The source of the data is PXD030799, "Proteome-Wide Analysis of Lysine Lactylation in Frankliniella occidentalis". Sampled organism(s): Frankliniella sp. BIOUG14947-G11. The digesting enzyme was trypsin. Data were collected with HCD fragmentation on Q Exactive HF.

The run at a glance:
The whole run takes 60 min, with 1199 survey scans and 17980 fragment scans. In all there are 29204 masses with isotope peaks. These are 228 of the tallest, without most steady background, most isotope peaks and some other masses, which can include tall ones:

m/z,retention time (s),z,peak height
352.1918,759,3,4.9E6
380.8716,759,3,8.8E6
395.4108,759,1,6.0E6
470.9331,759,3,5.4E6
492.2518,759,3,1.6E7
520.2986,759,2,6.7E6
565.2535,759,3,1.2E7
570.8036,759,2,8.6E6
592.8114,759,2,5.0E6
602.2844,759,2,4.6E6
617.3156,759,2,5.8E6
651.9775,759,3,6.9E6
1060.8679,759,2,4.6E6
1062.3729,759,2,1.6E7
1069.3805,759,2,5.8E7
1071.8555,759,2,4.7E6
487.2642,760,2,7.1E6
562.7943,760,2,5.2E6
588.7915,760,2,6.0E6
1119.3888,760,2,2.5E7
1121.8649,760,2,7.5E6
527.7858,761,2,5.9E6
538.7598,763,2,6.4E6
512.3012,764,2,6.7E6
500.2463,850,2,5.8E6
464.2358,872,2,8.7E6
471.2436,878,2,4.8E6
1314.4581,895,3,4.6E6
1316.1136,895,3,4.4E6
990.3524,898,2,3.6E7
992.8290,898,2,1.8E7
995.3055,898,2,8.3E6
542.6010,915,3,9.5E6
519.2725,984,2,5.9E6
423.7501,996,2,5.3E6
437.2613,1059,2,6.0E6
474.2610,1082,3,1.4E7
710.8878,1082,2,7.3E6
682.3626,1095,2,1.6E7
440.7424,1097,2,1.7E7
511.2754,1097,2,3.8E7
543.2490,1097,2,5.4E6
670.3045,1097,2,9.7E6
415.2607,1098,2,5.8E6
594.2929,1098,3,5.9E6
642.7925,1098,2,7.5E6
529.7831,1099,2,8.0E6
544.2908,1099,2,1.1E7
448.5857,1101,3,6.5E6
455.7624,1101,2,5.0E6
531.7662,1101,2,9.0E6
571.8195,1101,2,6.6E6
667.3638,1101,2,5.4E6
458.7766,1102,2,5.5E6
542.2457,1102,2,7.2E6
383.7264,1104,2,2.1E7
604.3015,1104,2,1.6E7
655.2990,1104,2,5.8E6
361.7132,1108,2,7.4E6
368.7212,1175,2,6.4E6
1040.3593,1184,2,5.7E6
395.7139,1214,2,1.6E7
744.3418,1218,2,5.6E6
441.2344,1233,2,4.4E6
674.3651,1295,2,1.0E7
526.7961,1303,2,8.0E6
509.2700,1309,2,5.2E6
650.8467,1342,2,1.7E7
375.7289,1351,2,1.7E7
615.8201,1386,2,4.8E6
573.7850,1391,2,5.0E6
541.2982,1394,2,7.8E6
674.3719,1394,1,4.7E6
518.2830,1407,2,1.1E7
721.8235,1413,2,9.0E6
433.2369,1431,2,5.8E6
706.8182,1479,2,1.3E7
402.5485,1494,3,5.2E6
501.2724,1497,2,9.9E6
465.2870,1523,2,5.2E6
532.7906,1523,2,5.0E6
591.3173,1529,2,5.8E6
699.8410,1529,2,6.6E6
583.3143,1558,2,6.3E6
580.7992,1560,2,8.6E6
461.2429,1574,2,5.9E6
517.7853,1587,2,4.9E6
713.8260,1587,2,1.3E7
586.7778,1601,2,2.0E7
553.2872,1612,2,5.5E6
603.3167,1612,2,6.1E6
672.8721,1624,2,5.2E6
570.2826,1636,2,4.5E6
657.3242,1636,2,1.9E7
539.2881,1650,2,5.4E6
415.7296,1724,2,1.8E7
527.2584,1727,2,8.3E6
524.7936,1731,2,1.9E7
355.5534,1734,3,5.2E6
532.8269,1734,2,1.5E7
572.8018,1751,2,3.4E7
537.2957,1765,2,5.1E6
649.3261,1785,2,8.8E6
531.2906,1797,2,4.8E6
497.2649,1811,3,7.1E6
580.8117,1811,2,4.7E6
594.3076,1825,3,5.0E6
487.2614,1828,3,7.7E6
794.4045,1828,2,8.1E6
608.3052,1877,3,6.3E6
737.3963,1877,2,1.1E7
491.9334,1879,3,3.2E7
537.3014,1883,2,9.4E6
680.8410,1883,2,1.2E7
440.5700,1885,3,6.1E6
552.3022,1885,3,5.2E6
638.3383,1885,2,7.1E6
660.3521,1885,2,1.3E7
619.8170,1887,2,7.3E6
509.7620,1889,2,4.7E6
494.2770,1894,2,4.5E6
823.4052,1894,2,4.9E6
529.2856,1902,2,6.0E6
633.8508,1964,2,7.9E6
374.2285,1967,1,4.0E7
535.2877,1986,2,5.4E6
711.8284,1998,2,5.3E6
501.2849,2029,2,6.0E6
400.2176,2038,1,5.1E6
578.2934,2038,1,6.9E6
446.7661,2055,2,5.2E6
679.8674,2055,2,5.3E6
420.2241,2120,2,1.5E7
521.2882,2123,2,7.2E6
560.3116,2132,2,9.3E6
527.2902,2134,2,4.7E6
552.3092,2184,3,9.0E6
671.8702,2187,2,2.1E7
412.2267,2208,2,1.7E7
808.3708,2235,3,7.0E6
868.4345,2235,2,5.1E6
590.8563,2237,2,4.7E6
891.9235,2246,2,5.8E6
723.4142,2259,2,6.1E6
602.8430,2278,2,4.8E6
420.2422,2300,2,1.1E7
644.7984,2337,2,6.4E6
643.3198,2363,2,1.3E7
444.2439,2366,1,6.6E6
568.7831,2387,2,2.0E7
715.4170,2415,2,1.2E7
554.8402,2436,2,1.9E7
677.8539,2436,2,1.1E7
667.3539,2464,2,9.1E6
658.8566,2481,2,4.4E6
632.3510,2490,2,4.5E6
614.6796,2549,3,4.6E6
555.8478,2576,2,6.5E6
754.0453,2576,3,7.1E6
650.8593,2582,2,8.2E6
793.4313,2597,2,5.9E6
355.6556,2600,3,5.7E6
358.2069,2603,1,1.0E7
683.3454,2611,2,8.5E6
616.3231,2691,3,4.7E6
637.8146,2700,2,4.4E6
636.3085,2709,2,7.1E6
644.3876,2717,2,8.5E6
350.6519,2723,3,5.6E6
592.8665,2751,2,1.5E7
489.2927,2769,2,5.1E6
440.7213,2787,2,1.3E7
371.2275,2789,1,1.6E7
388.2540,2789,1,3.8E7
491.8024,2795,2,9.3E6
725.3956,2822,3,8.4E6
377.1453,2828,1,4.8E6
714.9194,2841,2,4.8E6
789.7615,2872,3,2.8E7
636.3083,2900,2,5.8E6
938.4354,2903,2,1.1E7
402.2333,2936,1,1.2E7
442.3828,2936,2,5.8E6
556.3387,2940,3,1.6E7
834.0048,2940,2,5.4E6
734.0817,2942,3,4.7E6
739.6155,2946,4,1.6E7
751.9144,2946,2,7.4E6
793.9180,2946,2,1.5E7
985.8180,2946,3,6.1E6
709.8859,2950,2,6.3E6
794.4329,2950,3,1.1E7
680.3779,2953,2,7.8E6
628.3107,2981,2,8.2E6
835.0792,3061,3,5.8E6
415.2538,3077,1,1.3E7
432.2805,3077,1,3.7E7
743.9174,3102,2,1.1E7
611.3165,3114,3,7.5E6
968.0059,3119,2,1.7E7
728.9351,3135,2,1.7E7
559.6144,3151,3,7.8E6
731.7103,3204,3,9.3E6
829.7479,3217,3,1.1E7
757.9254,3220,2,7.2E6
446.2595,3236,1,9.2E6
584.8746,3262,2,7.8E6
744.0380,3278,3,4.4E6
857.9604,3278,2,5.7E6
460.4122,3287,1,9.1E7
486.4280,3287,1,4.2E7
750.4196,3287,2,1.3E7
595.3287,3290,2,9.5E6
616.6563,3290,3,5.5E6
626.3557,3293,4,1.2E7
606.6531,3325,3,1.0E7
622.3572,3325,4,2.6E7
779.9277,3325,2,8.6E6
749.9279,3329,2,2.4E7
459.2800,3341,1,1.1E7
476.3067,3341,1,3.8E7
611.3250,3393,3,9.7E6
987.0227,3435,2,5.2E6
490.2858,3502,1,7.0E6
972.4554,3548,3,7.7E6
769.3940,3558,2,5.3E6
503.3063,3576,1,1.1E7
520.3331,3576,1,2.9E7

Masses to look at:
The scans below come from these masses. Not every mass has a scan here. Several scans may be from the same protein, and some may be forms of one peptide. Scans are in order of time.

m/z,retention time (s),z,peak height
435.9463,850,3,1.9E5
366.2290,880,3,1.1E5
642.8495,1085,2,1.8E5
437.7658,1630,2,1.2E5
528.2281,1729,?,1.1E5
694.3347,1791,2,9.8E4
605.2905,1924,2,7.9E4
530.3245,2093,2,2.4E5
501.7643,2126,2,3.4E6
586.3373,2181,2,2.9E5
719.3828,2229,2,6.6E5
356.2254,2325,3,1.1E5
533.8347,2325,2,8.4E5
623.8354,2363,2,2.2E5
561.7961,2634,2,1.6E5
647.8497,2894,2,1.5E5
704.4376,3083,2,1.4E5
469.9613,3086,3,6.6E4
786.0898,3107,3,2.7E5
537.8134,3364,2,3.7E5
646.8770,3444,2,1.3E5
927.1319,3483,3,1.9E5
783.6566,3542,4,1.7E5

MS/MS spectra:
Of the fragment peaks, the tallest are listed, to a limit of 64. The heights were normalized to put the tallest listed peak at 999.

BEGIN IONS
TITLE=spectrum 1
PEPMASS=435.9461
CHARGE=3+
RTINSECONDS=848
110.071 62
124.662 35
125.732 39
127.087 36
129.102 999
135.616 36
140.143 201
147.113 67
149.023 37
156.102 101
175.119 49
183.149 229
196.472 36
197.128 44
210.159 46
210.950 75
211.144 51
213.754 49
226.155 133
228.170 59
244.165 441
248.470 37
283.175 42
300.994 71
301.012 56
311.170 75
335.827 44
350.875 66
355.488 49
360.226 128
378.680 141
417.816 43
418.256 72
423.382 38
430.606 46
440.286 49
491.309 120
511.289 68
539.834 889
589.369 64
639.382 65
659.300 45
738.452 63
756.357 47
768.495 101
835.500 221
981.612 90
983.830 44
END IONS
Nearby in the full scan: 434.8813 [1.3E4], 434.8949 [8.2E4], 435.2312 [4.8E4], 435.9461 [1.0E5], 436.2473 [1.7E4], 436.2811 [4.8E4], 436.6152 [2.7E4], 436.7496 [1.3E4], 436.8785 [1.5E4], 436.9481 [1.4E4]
Peptide: KVPGGVK[Lactyl]KPVPK [highly likely] or KVPGGVKK[Lactyl]PVPK [less likely]
From: Large ribosomal subunit protein eL22 (LOC113211375, A0A6J1T1Q7, Frankliniella occidentalis)
Marked peaks for the first candidate:
y1	147.113
y2	244.165
y4	440.286
y6	768.495
y9	981.612
y9²⁺	491.309
y10²⁺	539.834
y10³⁺	360.226
y11²⁺	589.369
b2	228.170
b7	738.452
y1-H2O	129.102
y2-H2O	226.155
b2-H2O	210.159
b2-NH3	211.144
internal VPGG	311.170
internal PGGVK[Lactyl]	511.289
internal PGGVK[Lactyl]K	639.382

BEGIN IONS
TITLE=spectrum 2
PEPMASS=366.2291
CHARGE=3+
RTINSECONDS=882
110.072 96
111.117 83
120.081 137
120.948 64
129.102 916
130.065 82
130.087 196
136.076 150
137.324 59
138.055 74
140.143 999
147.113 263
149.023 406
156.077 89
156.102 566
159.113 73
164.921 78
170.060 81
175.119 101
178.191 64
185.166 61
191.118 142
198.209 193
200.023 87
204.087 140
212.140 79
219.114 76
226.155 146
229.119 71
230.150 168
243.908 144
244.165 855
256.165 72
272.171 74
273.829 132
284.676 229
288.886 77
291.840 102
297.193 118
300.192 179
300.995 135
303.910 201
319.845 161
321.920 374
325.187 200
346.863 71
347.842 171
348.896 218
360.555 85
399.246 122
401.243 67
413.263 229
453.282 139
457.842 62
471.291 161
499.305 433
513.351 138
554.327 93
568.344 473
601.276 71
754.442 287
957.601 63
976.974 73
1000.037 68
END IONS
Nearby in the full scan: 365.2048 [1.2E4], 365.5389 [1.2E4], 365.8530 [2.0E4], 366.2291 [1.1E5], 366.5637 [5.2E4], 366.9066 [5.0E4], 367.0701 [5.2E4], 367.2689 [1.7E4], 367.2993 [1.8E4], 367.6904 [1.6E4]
Peptide: VK[Lactyl]TKPAGVPK [highly likely]
From: Obscurin (LOC113216036, A0A9C6X593, Frankliniella occidentalis)
Marked peaks:
y1	147.113
y2	244.165
y5	471.291
y6	568.344
y6²⁺	284.676
y8²⁺	399.246
y9²⁺	499.305
b2	300.192
b3	401.243
b7	754.442
y1-H2O	129.102
y1-NH3	130.087
y2-H2O	226.155
b4-H2O²⁺	256.165
prec-NH3³⁺	360.555
internal KPA	297.193
internal PAGV	325.187

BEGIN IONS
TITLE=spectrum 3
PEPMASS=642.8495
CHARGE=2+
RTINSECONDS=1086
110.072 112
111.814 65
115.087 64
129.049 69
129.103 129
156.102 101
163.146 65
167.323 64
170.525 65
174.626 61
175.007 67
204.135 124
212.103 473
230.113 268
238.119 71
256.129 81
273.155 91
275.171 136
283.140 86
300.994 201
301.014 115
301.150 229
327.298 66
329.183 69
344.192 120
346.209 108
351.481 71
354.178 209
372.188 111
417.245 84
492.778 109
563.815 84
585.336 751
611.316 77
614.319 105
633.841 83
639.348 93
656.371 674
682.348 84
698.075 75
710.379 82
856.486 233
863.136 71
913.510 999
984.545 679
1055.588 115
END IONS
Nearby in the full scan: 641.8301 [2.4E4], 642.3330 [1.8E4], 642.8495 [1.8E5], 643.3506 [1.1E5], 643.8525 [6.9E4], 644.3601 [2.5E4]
Peptide: GTAAAGK[Lactyl]APAAAAGK [highly likely]
From: Large ribosomal subunit protein eL22 (LOC113211375, A0A6J1T1Q7, Frankliniella occidentalis)
Marked peaks:
y2	204.135
y3	275.171
y4	346.209
y5	417.245
y7	585.336
y8	656.371
y9	856.486
y10	913.510
y11	984.545
y11²⁺	492.778
y12	1055.588
y13²⁺	563.815
b3	230.113
b4	301.150
b5	372.188
y1-H2O	129.103
y4-NH3	329.183
y8-NH3	639.348
b3-H2O	212.103
b4-H2O	283.140
b5-H2O	354.178
b7-H2O	611.316
b8-H2O	682.348
a4	273.155
a5	344.192
prec-H2O²⁺	633.841

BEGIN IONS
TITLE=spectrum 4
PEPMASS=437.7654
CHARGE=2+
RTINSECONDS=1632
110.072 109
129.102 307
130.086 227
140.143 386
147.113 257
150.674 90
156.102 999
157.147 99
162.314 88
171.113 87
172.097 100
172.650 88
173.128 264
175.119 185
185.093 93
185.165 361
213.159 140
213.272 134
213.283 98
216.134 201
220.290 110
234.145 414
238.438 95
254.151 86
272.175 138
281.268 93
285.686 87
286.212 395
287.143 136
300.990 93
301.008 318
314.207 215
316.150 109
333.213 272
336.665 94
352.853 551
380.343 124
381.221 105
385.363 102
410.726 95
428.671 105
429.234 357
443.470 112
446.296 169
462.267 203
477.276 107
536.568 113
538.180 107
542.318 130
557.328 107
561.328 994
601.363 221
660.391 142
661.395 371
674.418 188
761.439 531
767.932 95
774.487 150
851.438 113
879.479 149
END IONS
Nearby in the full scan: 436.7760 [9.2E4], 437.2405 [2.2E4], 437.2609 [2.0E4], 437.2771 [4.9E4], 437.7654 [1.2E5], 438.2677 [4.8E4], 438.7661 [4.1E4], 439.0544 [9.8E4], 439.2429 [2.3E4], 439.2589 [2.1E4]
Peptide: LK[Lactyl]DIVSK [highly likely]
From: a variant or close relative of Obscurin (LOC113216036, A0A9C6X593, Frankliniella occidentalis)
Marked peaks:
y1	147.113
y2	234.145
y3	333.213
y4	446.296
y5	561.328
y6	761.439
y6²⁺	381.221
b2	314.207
b3	429.234
b4	542.318
y1-H2O	129.102
y1-NH3	130.086
y2-H2O	216.134
a2	286.212

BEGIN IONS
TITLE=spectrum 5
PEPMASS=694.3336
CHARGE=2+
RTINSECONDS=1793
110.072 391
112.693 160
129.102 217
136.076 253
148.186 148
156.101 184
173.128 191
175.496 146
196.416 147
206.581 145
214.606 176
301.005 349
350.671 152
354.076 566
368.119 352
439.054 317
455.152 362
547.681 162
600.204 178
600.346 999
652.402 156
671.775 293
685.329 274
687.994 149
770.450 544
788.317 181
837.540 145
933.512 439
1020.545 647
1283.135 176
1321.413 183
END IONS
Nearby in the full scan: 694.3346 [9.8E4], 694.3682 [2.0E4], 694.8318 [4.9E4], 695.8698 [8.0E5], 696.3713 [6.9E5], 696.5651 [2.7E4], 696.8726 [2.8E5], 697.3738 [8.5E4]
Peptide: DDHSYGIPQK[Lactyl]R [about even]
From: Small ribosomal subunit protein RACK1 (LOC113209456, A0A6J1SND2, Frankliniella occidentalis), if the peptide is right
Marked peaks:
y4	600.346
y6	770.450
y7	933.512
y8	1020.545
b3	368.119
b4	455.152
b7	788.317
b5-H2O	600.204
prec-H2O²⁺	685.329
H immonium	110.072
Y immonium	136.076

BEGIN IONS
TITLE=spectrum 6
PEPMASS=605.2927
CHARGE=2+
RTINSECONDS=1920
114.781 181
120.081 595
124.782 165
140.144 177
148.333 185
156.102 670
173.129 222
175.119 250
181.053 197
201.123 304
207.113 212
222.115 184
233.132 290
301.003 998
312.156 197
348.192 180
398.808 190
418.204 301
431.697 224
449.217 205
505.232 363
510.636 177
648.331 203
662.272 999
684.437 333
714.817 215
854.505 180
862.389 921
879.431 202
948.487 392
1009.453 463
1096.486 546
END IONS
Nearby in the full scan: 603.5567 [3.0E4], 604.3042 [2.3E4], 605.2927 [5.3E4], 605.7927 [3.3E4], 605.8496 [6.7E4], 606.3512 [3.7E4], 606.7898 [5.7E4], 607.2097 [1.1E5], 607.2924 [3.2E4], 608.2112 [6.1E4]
Peptide: ISFK[Lactyl]EDGEGR [highly likely]
From: Obscurin (LOC113216036, A0A9C6X593, Frankliniella occidentalis)
Marked peaks:
y1	175.119
y4	418.204
y6	662.272
y7	862.389
y7²⁺	431.697
y8	1009.453
y8²⁺	505.232
y9	1096.486
b2	201.123
b3	348.192
a2	173.129
F immonium	120.081

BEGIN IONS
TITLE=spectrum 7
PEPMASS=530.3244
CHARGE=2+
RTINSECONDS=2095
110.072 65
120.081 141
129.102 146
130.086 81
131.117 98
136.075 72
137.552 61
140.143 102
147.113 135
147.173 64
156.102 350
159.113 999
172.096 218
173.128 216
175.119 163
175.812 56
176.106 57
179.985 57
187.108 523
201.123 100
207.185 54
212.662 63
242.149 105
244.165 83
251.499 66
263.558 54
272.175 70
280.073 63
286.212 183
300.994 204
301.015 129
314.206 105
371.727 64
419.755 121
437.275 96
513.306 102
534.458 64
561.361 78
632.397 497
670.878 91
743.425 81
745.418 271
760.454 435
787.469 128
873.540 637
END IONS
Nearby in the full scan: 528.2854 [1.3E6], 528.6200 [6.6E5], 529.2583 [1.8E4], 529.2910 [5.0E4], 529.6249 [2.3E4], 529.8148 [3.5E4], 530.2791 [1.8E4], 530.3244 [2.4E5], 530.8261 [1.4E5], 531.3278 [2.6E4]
Peptide: SVLQAK[Lactyl]LTK [highly likely]
From: Calcium-transporting ATPase (LOC113210006, A0A9C6X617, Frankliniella occidentalis)
Marked peaks:
y1	147.113
y4	561.361
y5	632.397
y6	760.454
y7	873.540
y7²⁺	437.275
b2	187.108
y1-H2O	129.102
y1-NH3	130.086
y4-H2O²⁺	272.175
y6-NH3	743.425
y6-H2O²⁺	371.727
a2	159.113
internal LQ	242.149
internal K[Lactyl]L-CO	286.212
internal K[Lactyl]L	314.206
internal LQAK[Lactyl]	513.306

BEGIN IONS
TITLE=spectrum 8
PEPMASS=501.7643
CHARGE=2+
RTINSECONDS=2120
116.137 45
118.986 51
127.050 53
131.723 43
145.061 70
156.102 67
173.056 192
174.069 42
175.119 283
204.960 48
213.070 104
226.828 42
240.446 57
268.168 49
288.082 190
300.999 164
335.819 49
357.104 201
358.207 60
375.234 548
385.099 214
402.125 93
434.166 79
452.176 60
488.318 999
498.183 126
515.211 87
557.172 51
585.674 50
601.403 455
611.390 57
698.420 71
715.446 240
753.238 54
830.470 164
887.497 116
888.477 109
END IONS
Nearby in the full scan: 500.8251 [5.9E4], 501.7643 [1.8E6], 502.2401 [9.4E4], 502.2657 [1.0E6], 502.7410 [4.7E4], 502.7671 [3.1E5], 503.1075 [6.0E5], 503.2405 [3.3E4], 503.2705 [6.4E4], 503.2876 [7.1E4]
Peptide: DGINDIK[Lactyl]R [highly likely]
From: cAMP-dependent protein kinase catalytic subunit alpha (KUF71_019205, A0AAE1GTR3, Frankliniella fusca)
Marked peaks:
y1	175.119
y2	375.234
y3	488.318
y6	830.470
y7	887.497
b2	173.056
b5	515.211
y2-NH3	358.207
b5-NH3	498.183
a2	145.061

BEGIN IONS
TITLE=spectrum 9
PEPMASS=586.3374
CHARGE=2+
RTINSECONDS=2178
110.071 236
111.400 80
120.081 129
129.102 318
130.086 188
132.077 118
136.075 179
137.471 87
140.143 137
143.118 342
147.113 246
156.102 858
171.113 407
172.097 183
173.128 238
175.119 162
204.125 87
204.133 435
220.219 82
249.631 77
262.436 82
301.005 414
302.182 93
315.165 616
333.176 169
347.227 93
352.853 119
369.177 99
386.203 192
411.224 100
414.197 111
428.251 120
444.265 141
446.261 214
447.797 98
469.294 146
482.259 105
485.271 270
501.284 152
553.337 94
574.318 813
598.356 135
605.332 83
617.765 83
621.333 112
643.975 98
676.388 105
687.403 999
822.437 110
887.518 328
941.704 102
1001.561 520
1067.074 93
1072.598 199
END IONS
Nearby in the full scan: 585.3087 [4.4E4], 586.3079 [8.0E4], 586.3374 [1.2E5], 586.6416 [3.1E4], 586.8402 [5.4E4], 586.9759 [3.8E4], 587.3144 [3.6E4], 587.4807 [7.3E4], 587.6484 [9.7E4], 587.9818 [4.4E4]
Peptide: VANK[Lactyl]LGAIEGK [highly likely]
From: Obscurin (LOC113216036, A0A9C6X593, Frankliniella occidentalis)
Marked peaks:
y1	147.113
y2	204.133
y3	333.176
y4	446.261
y6	574.318
y7	687.403
y8	887.518
y8²⁺	444.265
y9	1001.561
y9²⁺	501.284
y10	1072.598
b2	171.113
b4	485.271
b5	598.356
y1-H2O	129.102
y1-NH3	130.086
y3-H2O	315.165
y4-H2O	428.251
a2	143.118
internal ANK[Lactyl]	386.203

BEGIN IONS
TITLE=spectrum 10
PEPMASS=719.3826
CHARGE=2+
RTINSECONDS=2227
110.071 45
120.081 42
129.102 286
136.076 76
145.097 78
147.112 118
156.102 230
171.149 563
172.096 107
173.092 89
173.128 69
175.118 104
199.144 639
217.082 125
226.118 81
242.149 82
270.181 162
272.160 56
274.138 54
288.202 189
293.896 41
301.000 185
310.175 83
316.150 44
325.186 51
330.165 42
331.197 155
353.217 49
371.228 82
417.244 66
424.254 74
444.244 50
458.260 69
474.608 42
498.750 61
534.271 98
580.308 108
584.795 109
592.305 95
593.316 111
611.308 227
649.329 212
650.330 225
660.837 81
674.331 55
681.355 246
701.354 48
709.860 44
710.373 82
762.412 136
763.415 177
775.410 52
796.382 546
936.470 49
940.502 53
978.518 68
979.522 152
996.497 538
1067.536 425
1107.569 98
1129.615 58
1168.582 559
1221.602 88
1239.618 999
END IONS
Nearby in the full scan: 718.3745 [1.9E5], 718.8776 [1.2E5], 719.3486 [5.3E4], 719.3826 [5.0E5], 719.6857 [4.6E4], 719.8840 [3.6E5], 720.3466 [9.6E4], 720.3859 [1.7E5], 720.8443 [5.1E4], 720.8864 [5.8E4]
Peptide: VVATAK[Lactyl]DTYELR [highly likely]
From: Large ribosomal subunit protein eL22 (LOC113211375, A0A6J1T1Q7, Frankliniella occidentalis)
Marked peaks:
y1	175.118
y2	288.202
y3	417.244
y4	580.308
y5	681.355
y6	796.382
y7	996.497
y7²⁺	498.750
y8	1067.536
y8²⁺	534.271
y9	1168.582
y9²⁺	584.795
y10	1239.618
b2	199.144
b3	270.181
b4	371.228
y10-H2O	1221.602
y10-H2O²⁺	611.308
y11-H2O²⁺	660.837
b4-H2O	353.217
b5-H2O	424.254
a2	171.149
prec-H2O²⁺	710.373
internal AT-CO	145.097
internal AT	173.092
internal DT	217.082
internal AK[Lactyl]	272.160
internal K[Lactyl]D	316.150
internal ATAK[Lactyl]	444.244
Y immonium	136.076

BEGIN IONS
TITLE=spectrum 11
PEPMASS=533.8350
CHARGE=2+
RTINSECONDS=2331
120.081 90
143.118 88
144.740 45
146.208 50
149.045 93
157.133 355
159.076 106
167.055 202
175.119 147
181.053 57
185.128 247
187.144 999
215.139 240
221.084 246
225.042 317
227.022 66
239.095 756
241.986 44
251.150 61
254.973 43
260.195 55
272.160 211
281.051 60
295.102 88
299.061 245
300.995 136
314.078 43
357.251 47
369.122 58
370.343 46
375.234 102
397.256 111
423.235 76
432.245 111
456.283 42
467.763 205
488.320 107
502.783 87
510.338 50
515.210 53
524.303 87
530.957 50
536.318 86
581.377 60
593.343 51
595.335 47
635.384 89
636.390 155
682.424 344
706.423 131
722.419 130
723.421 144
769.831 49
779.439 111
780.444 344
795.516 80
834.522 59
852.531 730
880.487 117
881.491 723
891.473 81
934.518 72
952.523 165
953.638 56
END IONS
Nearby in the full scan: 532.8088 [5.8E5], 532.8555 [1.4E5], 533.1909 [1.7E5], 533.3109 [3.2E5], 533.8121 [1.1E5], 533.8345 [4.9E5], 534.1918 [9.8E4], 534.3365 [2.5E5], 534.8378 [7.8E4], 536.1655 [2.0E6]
Peptide: TLGITALHIK [almost certain]
From: 40S ribosomal protein S14a (LOC113211970, A0A6J1T6P7, Frankliniella occidentalis)
Marked peaks:
y2	260.195
y3	397.256
y4	510.338
y5	581.377
y6	682.424
y7	795.516
y8	852.531
b2	215.139
b3	272.160
y8-H2O	834.522
a2	187.144
internal TALH	423.235

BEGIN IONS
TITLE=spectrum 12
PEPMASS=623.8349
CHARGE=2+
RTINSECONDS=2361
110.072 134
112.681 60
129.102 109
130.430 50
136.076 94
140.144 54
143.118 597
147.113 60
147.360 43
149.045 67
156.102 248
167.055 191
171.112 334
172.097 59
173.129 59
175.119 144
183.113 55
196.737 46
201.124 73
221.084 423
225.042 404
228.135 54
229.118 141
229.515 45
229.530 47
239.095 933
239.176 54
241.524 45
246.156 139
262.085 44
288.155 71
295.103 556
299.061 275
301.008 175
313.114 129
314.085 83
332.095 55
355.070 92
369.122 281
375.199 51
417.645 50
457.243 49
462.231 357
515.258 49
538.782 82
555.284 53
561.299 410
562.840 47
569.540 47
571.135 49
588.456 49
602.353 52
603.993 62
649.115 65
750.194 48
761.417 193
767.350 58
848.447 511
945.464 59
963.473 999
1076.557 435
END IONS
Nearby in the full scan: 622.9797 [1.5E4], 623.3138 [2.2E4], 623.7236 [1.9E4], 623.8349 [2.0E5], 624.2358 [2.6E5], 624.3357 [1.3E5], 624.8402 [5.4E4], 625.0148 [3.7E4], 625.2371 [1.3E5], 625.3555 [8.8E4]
Peptide: GIIDSK[Lactyl]VSEAR [highly likely]
From: Calcium-transporting ATPase (LOC113210006, A0A9C6X617, Frankliniella occidentalis)
Marked peaks:
y1	175.119
y2	246.156
y3	375.199
y4	462.231
y5	561.299
y6	761.417
y7	848.447
y8	963.473
y9	1076.557
y9²⁺	538.782
b2	171.112
y8-H2O	945.464
a2	143.118
internal ID-CO	201.124
internal ID	229.118
internal SK[Lactyl]	288.155

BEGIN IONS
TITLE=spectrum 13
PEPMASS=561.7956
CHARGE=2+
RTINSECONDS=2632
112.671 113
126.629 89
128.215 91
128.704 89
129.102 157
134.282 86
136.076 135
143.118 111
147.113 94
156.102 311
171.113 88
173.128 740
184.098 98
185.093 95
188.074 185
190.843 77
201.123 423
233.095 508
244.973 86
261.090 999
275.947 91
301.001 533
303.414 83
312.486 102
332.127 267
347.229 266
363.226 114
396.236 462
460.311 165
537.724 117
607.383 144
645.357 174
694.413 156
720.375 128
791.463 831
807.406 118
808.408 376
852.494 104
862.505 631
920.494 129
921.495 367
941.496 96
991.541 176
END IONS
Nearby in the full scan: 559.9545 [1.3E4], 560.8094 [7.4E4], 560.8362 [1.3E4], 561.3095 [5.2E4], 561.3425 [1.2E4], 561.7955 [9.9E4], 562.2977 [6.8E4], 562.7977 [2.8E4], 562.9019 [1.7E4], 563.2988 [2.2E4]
Peptide: MEAPSFLK[Lactyl]K [highly likely]
From: Obscurin (LOC113216036, A0A9C6X593, Frankliniella occidentalis)
Marked peaks:
y1	147.113
y2	347.229
y3	460.311
y4	607.383
y5	694.413
y6	791.463
y6²⁺	396.236
y7	862.505
y8	991.541
b2	261.090
b3	332.127
y1-H2O	129.102
a2	233.095
internal PS	185.093
internal PSFLK[Lactyl]	645.357

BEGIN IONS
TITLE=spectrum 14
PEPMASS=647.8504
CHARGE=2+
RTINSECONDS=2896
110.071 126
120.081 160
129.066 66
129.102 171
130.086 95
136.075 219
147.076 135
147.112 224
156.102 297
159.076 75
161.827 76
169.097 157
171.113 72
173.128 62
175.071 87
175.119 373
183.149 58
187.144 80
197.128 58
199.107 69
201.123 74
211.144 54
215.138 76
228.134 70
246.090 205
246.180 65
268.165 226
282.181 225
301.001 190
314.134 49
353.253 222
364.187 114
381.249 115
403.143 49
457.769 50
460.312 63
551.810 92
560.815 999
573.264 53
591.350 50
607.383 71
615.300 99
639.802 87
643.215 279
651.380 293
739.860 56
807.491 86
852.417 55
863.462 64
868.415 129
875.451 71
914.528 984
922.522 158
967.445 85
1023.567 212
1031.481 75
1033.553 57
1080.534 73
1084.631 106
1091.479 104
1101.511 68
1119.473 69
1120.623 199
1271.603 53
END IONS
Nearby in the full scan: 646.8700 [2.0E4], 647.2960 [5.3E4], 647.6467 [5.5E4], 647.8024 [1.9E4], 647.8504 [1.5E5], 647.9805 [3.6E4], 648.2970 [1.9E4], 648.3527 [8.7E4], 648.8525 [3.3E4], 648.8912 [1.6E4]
Peptide: SSPTDK[Lactyl]FTLVK [highly likely]
From: Calcium-transporting ATPase (LOC113210006, A0A9C6X617, Frankliniella occidentalis)
Marked peaks:
y1	147.112
y2	246.180
y4	460.312
y5	607.383
y6	807.491
y7	922.522
y8	1023.567
y9	1120.623
y9²⁺	560.815
b2	175.071
y1-H2O	129.102
y1-NH3	130.086
y9-H2O²⁺	551.810
a2	147.076
internal PTD	314.134
F immonium	120.081

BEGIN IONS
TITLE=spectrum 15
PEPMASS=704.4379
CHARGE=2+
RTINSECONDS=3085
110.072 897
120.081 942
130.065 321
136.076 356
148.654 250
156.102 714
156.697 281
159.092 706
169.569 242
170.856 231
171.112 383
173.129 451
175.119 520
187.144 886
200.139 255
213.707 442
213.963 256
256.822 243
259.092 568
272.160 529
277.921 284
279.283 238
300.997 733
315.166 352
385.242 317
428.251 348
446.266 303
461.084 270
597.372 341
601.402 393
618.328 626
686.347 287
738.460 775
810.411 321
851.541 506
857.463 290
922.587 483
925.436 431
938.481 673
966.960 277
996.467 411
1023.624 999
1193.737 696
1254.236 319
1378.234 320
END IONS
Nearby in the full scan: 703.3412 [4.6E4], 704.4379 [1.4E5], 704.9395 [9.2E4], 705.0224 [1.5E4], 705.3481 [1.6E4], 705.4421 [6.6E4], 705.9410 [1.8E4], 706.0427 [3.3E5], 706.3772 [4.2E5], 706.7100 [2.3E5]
Against scan 11, this peptide measures about 341.21 Da heavier. Recurring here: scan 11's b3. Shifted by that mass: that scan's y2 to 601.402 (y4 here), y3 to 738.460 (y5 here), y4 to 851.541 (y6 here), y5 to 922.587 (y7 here), y6 to 1023.624 (y8 here).
Peptide: TLGITALHIK[Lactyl]LR [highly likely]
From: 40S ribosomal protein S14a (LOC113211970, A0A6J1T6P7, Frankliniella occidentalis)
Marked peaks:
y1	175.119
y4	601.402
y5	738.460
y6	851.541
y7	922.587
y8	1023.624
y10	1193.737
y10²⁺	597.372
b3	272.160
b4	385.242
a2	187.144
H immonium	110.072

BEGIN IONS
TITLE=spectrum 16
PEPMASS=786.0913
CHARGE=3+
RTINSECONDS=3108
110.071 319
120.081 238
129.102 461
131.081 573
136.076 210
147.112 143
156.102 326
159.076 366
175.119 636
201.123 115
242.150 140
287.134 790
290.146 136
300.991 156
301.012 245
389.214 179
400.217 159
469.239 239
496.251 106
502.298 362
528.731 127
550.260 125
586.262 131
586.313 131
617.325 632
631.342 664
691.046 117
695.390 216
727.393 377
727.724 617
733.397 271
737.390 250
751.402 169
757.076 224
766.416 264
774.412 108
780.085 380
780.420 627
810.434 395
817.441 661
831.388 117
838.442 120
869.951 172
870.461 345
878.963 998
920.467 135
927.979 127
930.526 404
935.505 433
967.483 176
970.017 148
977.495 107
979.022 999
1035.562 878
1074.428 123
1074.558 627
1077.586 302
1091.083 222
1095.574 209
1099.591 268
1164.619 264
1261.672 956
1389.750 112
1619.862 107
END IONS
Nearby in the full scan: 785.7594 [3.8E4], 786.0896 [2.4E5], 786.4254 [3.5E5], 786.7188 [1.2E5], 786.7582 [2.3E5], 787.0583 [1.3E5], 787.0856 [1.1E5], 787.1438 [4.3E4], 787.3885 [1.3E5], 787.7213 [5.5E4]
Peptide: SAQLSLHTEKPSFLK[Lactyl]DLVDR [highly likely]
From: Obscurin (LOC113216036, A0A9C6X593, Frankliniella occidentalis)
Marked peaks:
y1	175.119
y2	290.146
y3	389.214
y4	502.298
y5	617.325
y6	817.441
y7	930.526
y8	1077.586
y9	1164.619
y10	1261.672
y10²⁺	631.342
y11²⁺	695.390
y13	1619.862
y13²⁺	810.434
y14²⁺	878.963
y15²⁺	935.505
y16²⁺	979.022
y17²⁺	1035.562
y18²⁺	1099.591
y18³⁺	733.397
y19³⁺	757.076
b2	159.076
b3	287.134
b4	400.217
b7	737.390
b8	838.442
b9	967.483
b10	1095.574
b15²⁺	870.461
b16²⁺	927.979
y12-NH3²⁺	751.402
y14-H2O²⁺	869.951
y16-H2O²⁺	970.017
y18-NH3²⁺	1091.083
b5-H2O	469.239
a2	131.081
prec-H2O³⁺	780.085
prec-NH3³⁺	780.420
internal LS	201.123
internal QL	242.150
internal HTEK	496.251
H immonium	110.071
F immonium	120.081

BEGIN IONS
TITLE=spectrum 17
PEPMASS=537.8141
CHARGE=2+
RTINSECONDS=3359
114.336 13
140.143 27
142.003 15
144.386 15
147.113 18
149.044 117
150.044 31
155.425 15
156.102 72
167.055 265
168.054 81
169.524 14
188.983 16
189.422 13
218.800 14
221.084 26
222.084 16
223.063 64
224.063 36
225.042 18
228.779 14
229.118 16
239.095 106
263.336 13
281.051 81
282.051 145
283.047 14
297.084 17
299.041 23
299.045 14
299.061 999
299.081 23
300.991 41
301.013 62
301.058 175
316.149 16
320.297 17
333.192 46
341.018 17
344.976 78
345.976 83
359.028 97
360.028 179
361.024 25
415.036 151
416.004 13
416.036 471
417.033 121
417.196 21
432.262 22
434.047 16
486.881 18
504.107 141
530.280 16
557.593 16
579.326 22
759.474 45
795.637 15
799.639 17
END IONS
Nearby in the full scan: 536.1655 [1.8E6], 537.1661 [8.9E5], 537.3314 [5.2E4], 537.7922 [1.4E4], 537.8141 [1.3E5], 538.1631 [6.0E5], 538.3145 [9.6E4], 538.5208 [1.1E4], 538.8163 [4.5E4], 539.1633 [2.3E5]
Peptide: DK[Lactyl]TLIVWK [about even]
From: Small ribosomal subunit protein RACK1 (LOC113209456, A0A6J1SND2, Frankliniella occidentalis), if the peptide is right
Marked peaks:
y1	147.113
y2	333.192
y3	432.262
y6	759.474
b2	316.149
b3	417.196
b4	530.280

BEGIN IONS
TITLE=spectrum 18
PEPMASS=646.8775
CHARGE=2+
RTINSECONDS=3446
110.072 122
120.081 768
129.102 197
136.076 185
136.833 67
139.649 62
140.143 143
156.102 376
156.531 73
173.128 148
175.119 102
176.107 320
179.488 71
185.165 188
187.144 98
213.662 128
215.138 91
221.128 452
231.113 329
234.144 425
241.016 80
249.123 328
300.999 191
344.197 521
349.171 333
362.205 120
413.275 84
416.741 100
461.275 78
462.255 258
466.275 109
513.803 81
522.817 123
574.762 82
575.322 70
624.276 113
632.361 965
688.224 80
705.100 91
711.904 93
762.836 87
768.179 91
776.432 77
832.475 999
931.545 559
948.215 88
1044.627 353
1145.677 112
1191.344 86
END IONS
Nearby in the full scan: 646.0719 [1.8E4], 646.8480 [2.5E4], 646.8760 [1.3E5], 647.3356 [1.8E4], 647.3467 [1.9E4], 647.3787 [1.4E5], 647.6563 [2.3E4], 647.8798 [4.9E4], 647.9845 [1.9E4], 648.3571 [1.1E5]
Peptide: FTLVK[Lactyl]GIIDSK [highly likely]
From: Calcium-transporting ATPase (LOC113210006, A0A9C6X617, Frankliniella occidentalis)
Marked peaks:
y2	234.144
y3	349.171
y4	462.255
y6	632.361
y7	832.475
y7²⁺	416.741
y8	931.545
y8²⁺	466.275
y9	1044.627
y9²⁺	522.817
y10	1145.677
b2	249.123
b3	362.205
b4	461.275
y1-H2O	129.102
b2-H2O	231.113
b3-H2O	344.197
a2	221.128
internal TL-CO	187.144
internal TL	215.138
internal LVK[Lactyl]	413.275
F immonium	120.081

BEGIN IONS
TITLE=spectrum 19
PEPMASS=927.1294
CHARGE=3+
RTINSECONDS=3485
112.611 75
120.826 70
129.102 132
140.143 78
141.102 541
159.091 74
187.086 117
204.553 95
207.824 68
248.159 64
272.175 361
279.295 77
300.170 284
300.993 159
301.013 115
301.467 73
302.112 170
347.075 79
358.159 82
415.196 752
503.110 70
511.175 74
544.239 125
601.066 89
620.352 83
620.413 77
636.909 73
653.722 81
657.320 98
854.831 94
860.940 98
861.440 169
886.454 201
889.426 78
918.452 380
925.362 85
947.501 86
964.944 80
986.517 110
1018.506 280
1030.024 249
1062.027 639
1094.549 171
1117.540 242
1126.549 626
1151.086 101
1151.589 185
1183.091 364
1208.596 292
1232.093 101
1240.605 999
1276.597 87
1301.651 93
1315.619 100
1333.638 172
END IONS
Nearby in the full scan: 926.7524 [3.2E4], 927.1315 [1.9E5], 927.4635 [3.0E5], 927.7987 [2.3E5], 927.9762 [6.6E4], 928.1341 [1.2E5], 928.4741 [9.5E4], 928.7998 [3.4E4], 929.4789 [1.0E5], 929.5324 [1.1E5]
Peptide: IWDLESK[Lactyl]DM[Oxidation]VEELRPEVVSSTTK [about even]
From: Small ribosomal subunit protein RACK1 (LOC113209456, A0A6J1SND2, Frankliniella occidentalis), if the peptide is right
Marked peaks:
y2	248.159
y9	947.501
y15²⁺	860.940
y16²⁺	918.452
y17²⁺	1018.506
y18²⁺	1062.027
y19²⁺	1126.549
y20²⁺	1183.091
y21²⁺	1240.605
y22²⁺	1333.638
y22³⁺	889.426
b2	300.170
b3	415.196
b5	657.320
y1-H2O	129.102
y16-CH4SO²⁺	886.454
y17-CH4SO²⁺	986.517
y18-CH4SO²⁺	1030.024
y19-CH4SO²⁺	1094.549
y19-H2O²⁺	1117.540
y20-CH4SO²⁺	1151.086
y21-NH3²⁺	1232.093
y22-CH4SO²⁺	1301.651
a2	272.175
internal WD	302.112
internal DLE	358.159
internal WDLE	544.239
W immonium	159.091
y15²⁺ isotope	861.440
y20-CH4SO²⁺ isotope	1151.589

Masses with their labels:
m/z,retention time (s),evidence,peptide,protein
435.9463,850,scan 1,KVPGGVK[Lactyl]KPVPK (site uncertain),Large ribosomal subunit protein eL22 (A0A6J1T1Q7)
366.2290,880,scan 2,VK[Lactyl]TKPAGVPK,Obscurin (A0A9C6X593)
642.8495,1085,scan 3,GTAAAGK[Lactyl]APAAAAGK,Large ribosomal subunit protein eL22 (A0A6J1T1Q7)
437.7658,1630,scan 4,LK[Lactyl]DIVSK,a variant or close relative of Obscurin (A0A9C6X593)
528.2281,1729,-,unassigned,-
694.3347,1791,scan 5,DDHSYGIPQK[Lactyl]R (only a guess),"Small ribosomal subunit protein RACK1 (A0A6J1SND2), if the peptide is right"
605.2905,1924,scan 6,ISFK[Lactyl]EDGEGR,Obscurin (A0A9C6X593)
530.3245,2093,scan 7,SVLQAK[Lactyl]LTK,Calcium-transporting ATPase (A0A9C6X617)
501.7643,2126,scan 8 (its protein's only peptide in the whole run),DGINDIK[Lactyl]R,cAMP-dependent protein kinase catalytic subunit alpha (A0AAE1GTR3) (rests on one peptide)
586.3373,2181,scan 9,VANK[Lactyl]LGAIEGK,Obscurin (A0A9C6X593)
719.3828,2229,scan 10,VVATAK[Lactyl]DTYELR,Large ribosomal subunit protein eL22 (A0A6J1T1Q7)
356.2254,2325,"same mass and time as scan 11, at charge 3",TLGITALHIK,40S ribosomal protein S14a (A0A6J1T6P7)
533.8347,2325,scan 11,TLGITALHIK,40S ribosomal protein S14a (A0A6J1T6P7)
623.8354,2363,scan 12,GIIDSK[Lactyl]VSEAR,Calcium-transporting ATPase (A0A9C6X617)
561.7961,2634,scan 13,MEAPSFLK[Lactyl]K,Obscurin (A0A9C6X593)
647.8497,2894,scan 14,SSPTDK[Lactyl]FTLVK,Calcium-transporting ATPase (A0A9C6X617)
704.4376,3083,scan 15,TLGITALHIK[Lactyl]LR,40S ribosomal protein S14a (A0A6J1T6P7)
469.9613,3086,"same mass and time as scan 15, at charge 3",TLGITALHIK[Lactyl]LR,40S ribosomal protein S14a (A0A6J1T6P7)
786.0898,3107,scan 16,SAQLSLHTEKPSFLK[Lactyl]DLVDR,Obscurin (A0A9C6X593)
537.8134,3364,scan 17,DK[Lactyl]TLIVWK (only a guess),"Small ribosomal subunit protein RACK1 (A0A6J1SND2), if the peptide is right"
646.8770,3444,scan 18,FTLVK[Lactyl]GIIDSK,Calcium-transporting ATPase (A0A9C6X617)
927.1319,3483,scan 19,IWDLESK[Lactyl]DM[Oxidation]VEELRPEVVSSTTK (only a guess),"Small ribosomal subunit protein RACK1 (A0A6J1SND2), if the peptide is right"
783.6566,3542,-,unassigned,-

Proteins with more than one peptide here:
- Scans 1, 3 and 10: 3 peptides of Large ribosomal subunit protein eL22 (LOC113211375, A0A6J1T1Q7, Frankliniella occidentalis). These scans cover residues 19-33, 105-116 and 214-225 of its 241 residues.
- Scans 2, 4, 6, 9, 13 and 16: 6 peptides of Obscurin (LOC113216036, A0A9C6X593, Frankliniella occidentalis) or of its close relatives.
- Scans 7, 12, 14 and 18: 4 peptides of Calcium-transporting ATPase (LOC113210006, A0A9C6X617, Frankliniella occidentalis). These scans cover residues 347-355 and 760-781 of its 1203 residues.
- Scans 11 and 15: 2 peptides of 40S ribosomal protein S14a (LOC113211970, A0A6J1T6P7, Frankliniella occidentalis). These scans cover residues 87-98 of its 151 residues.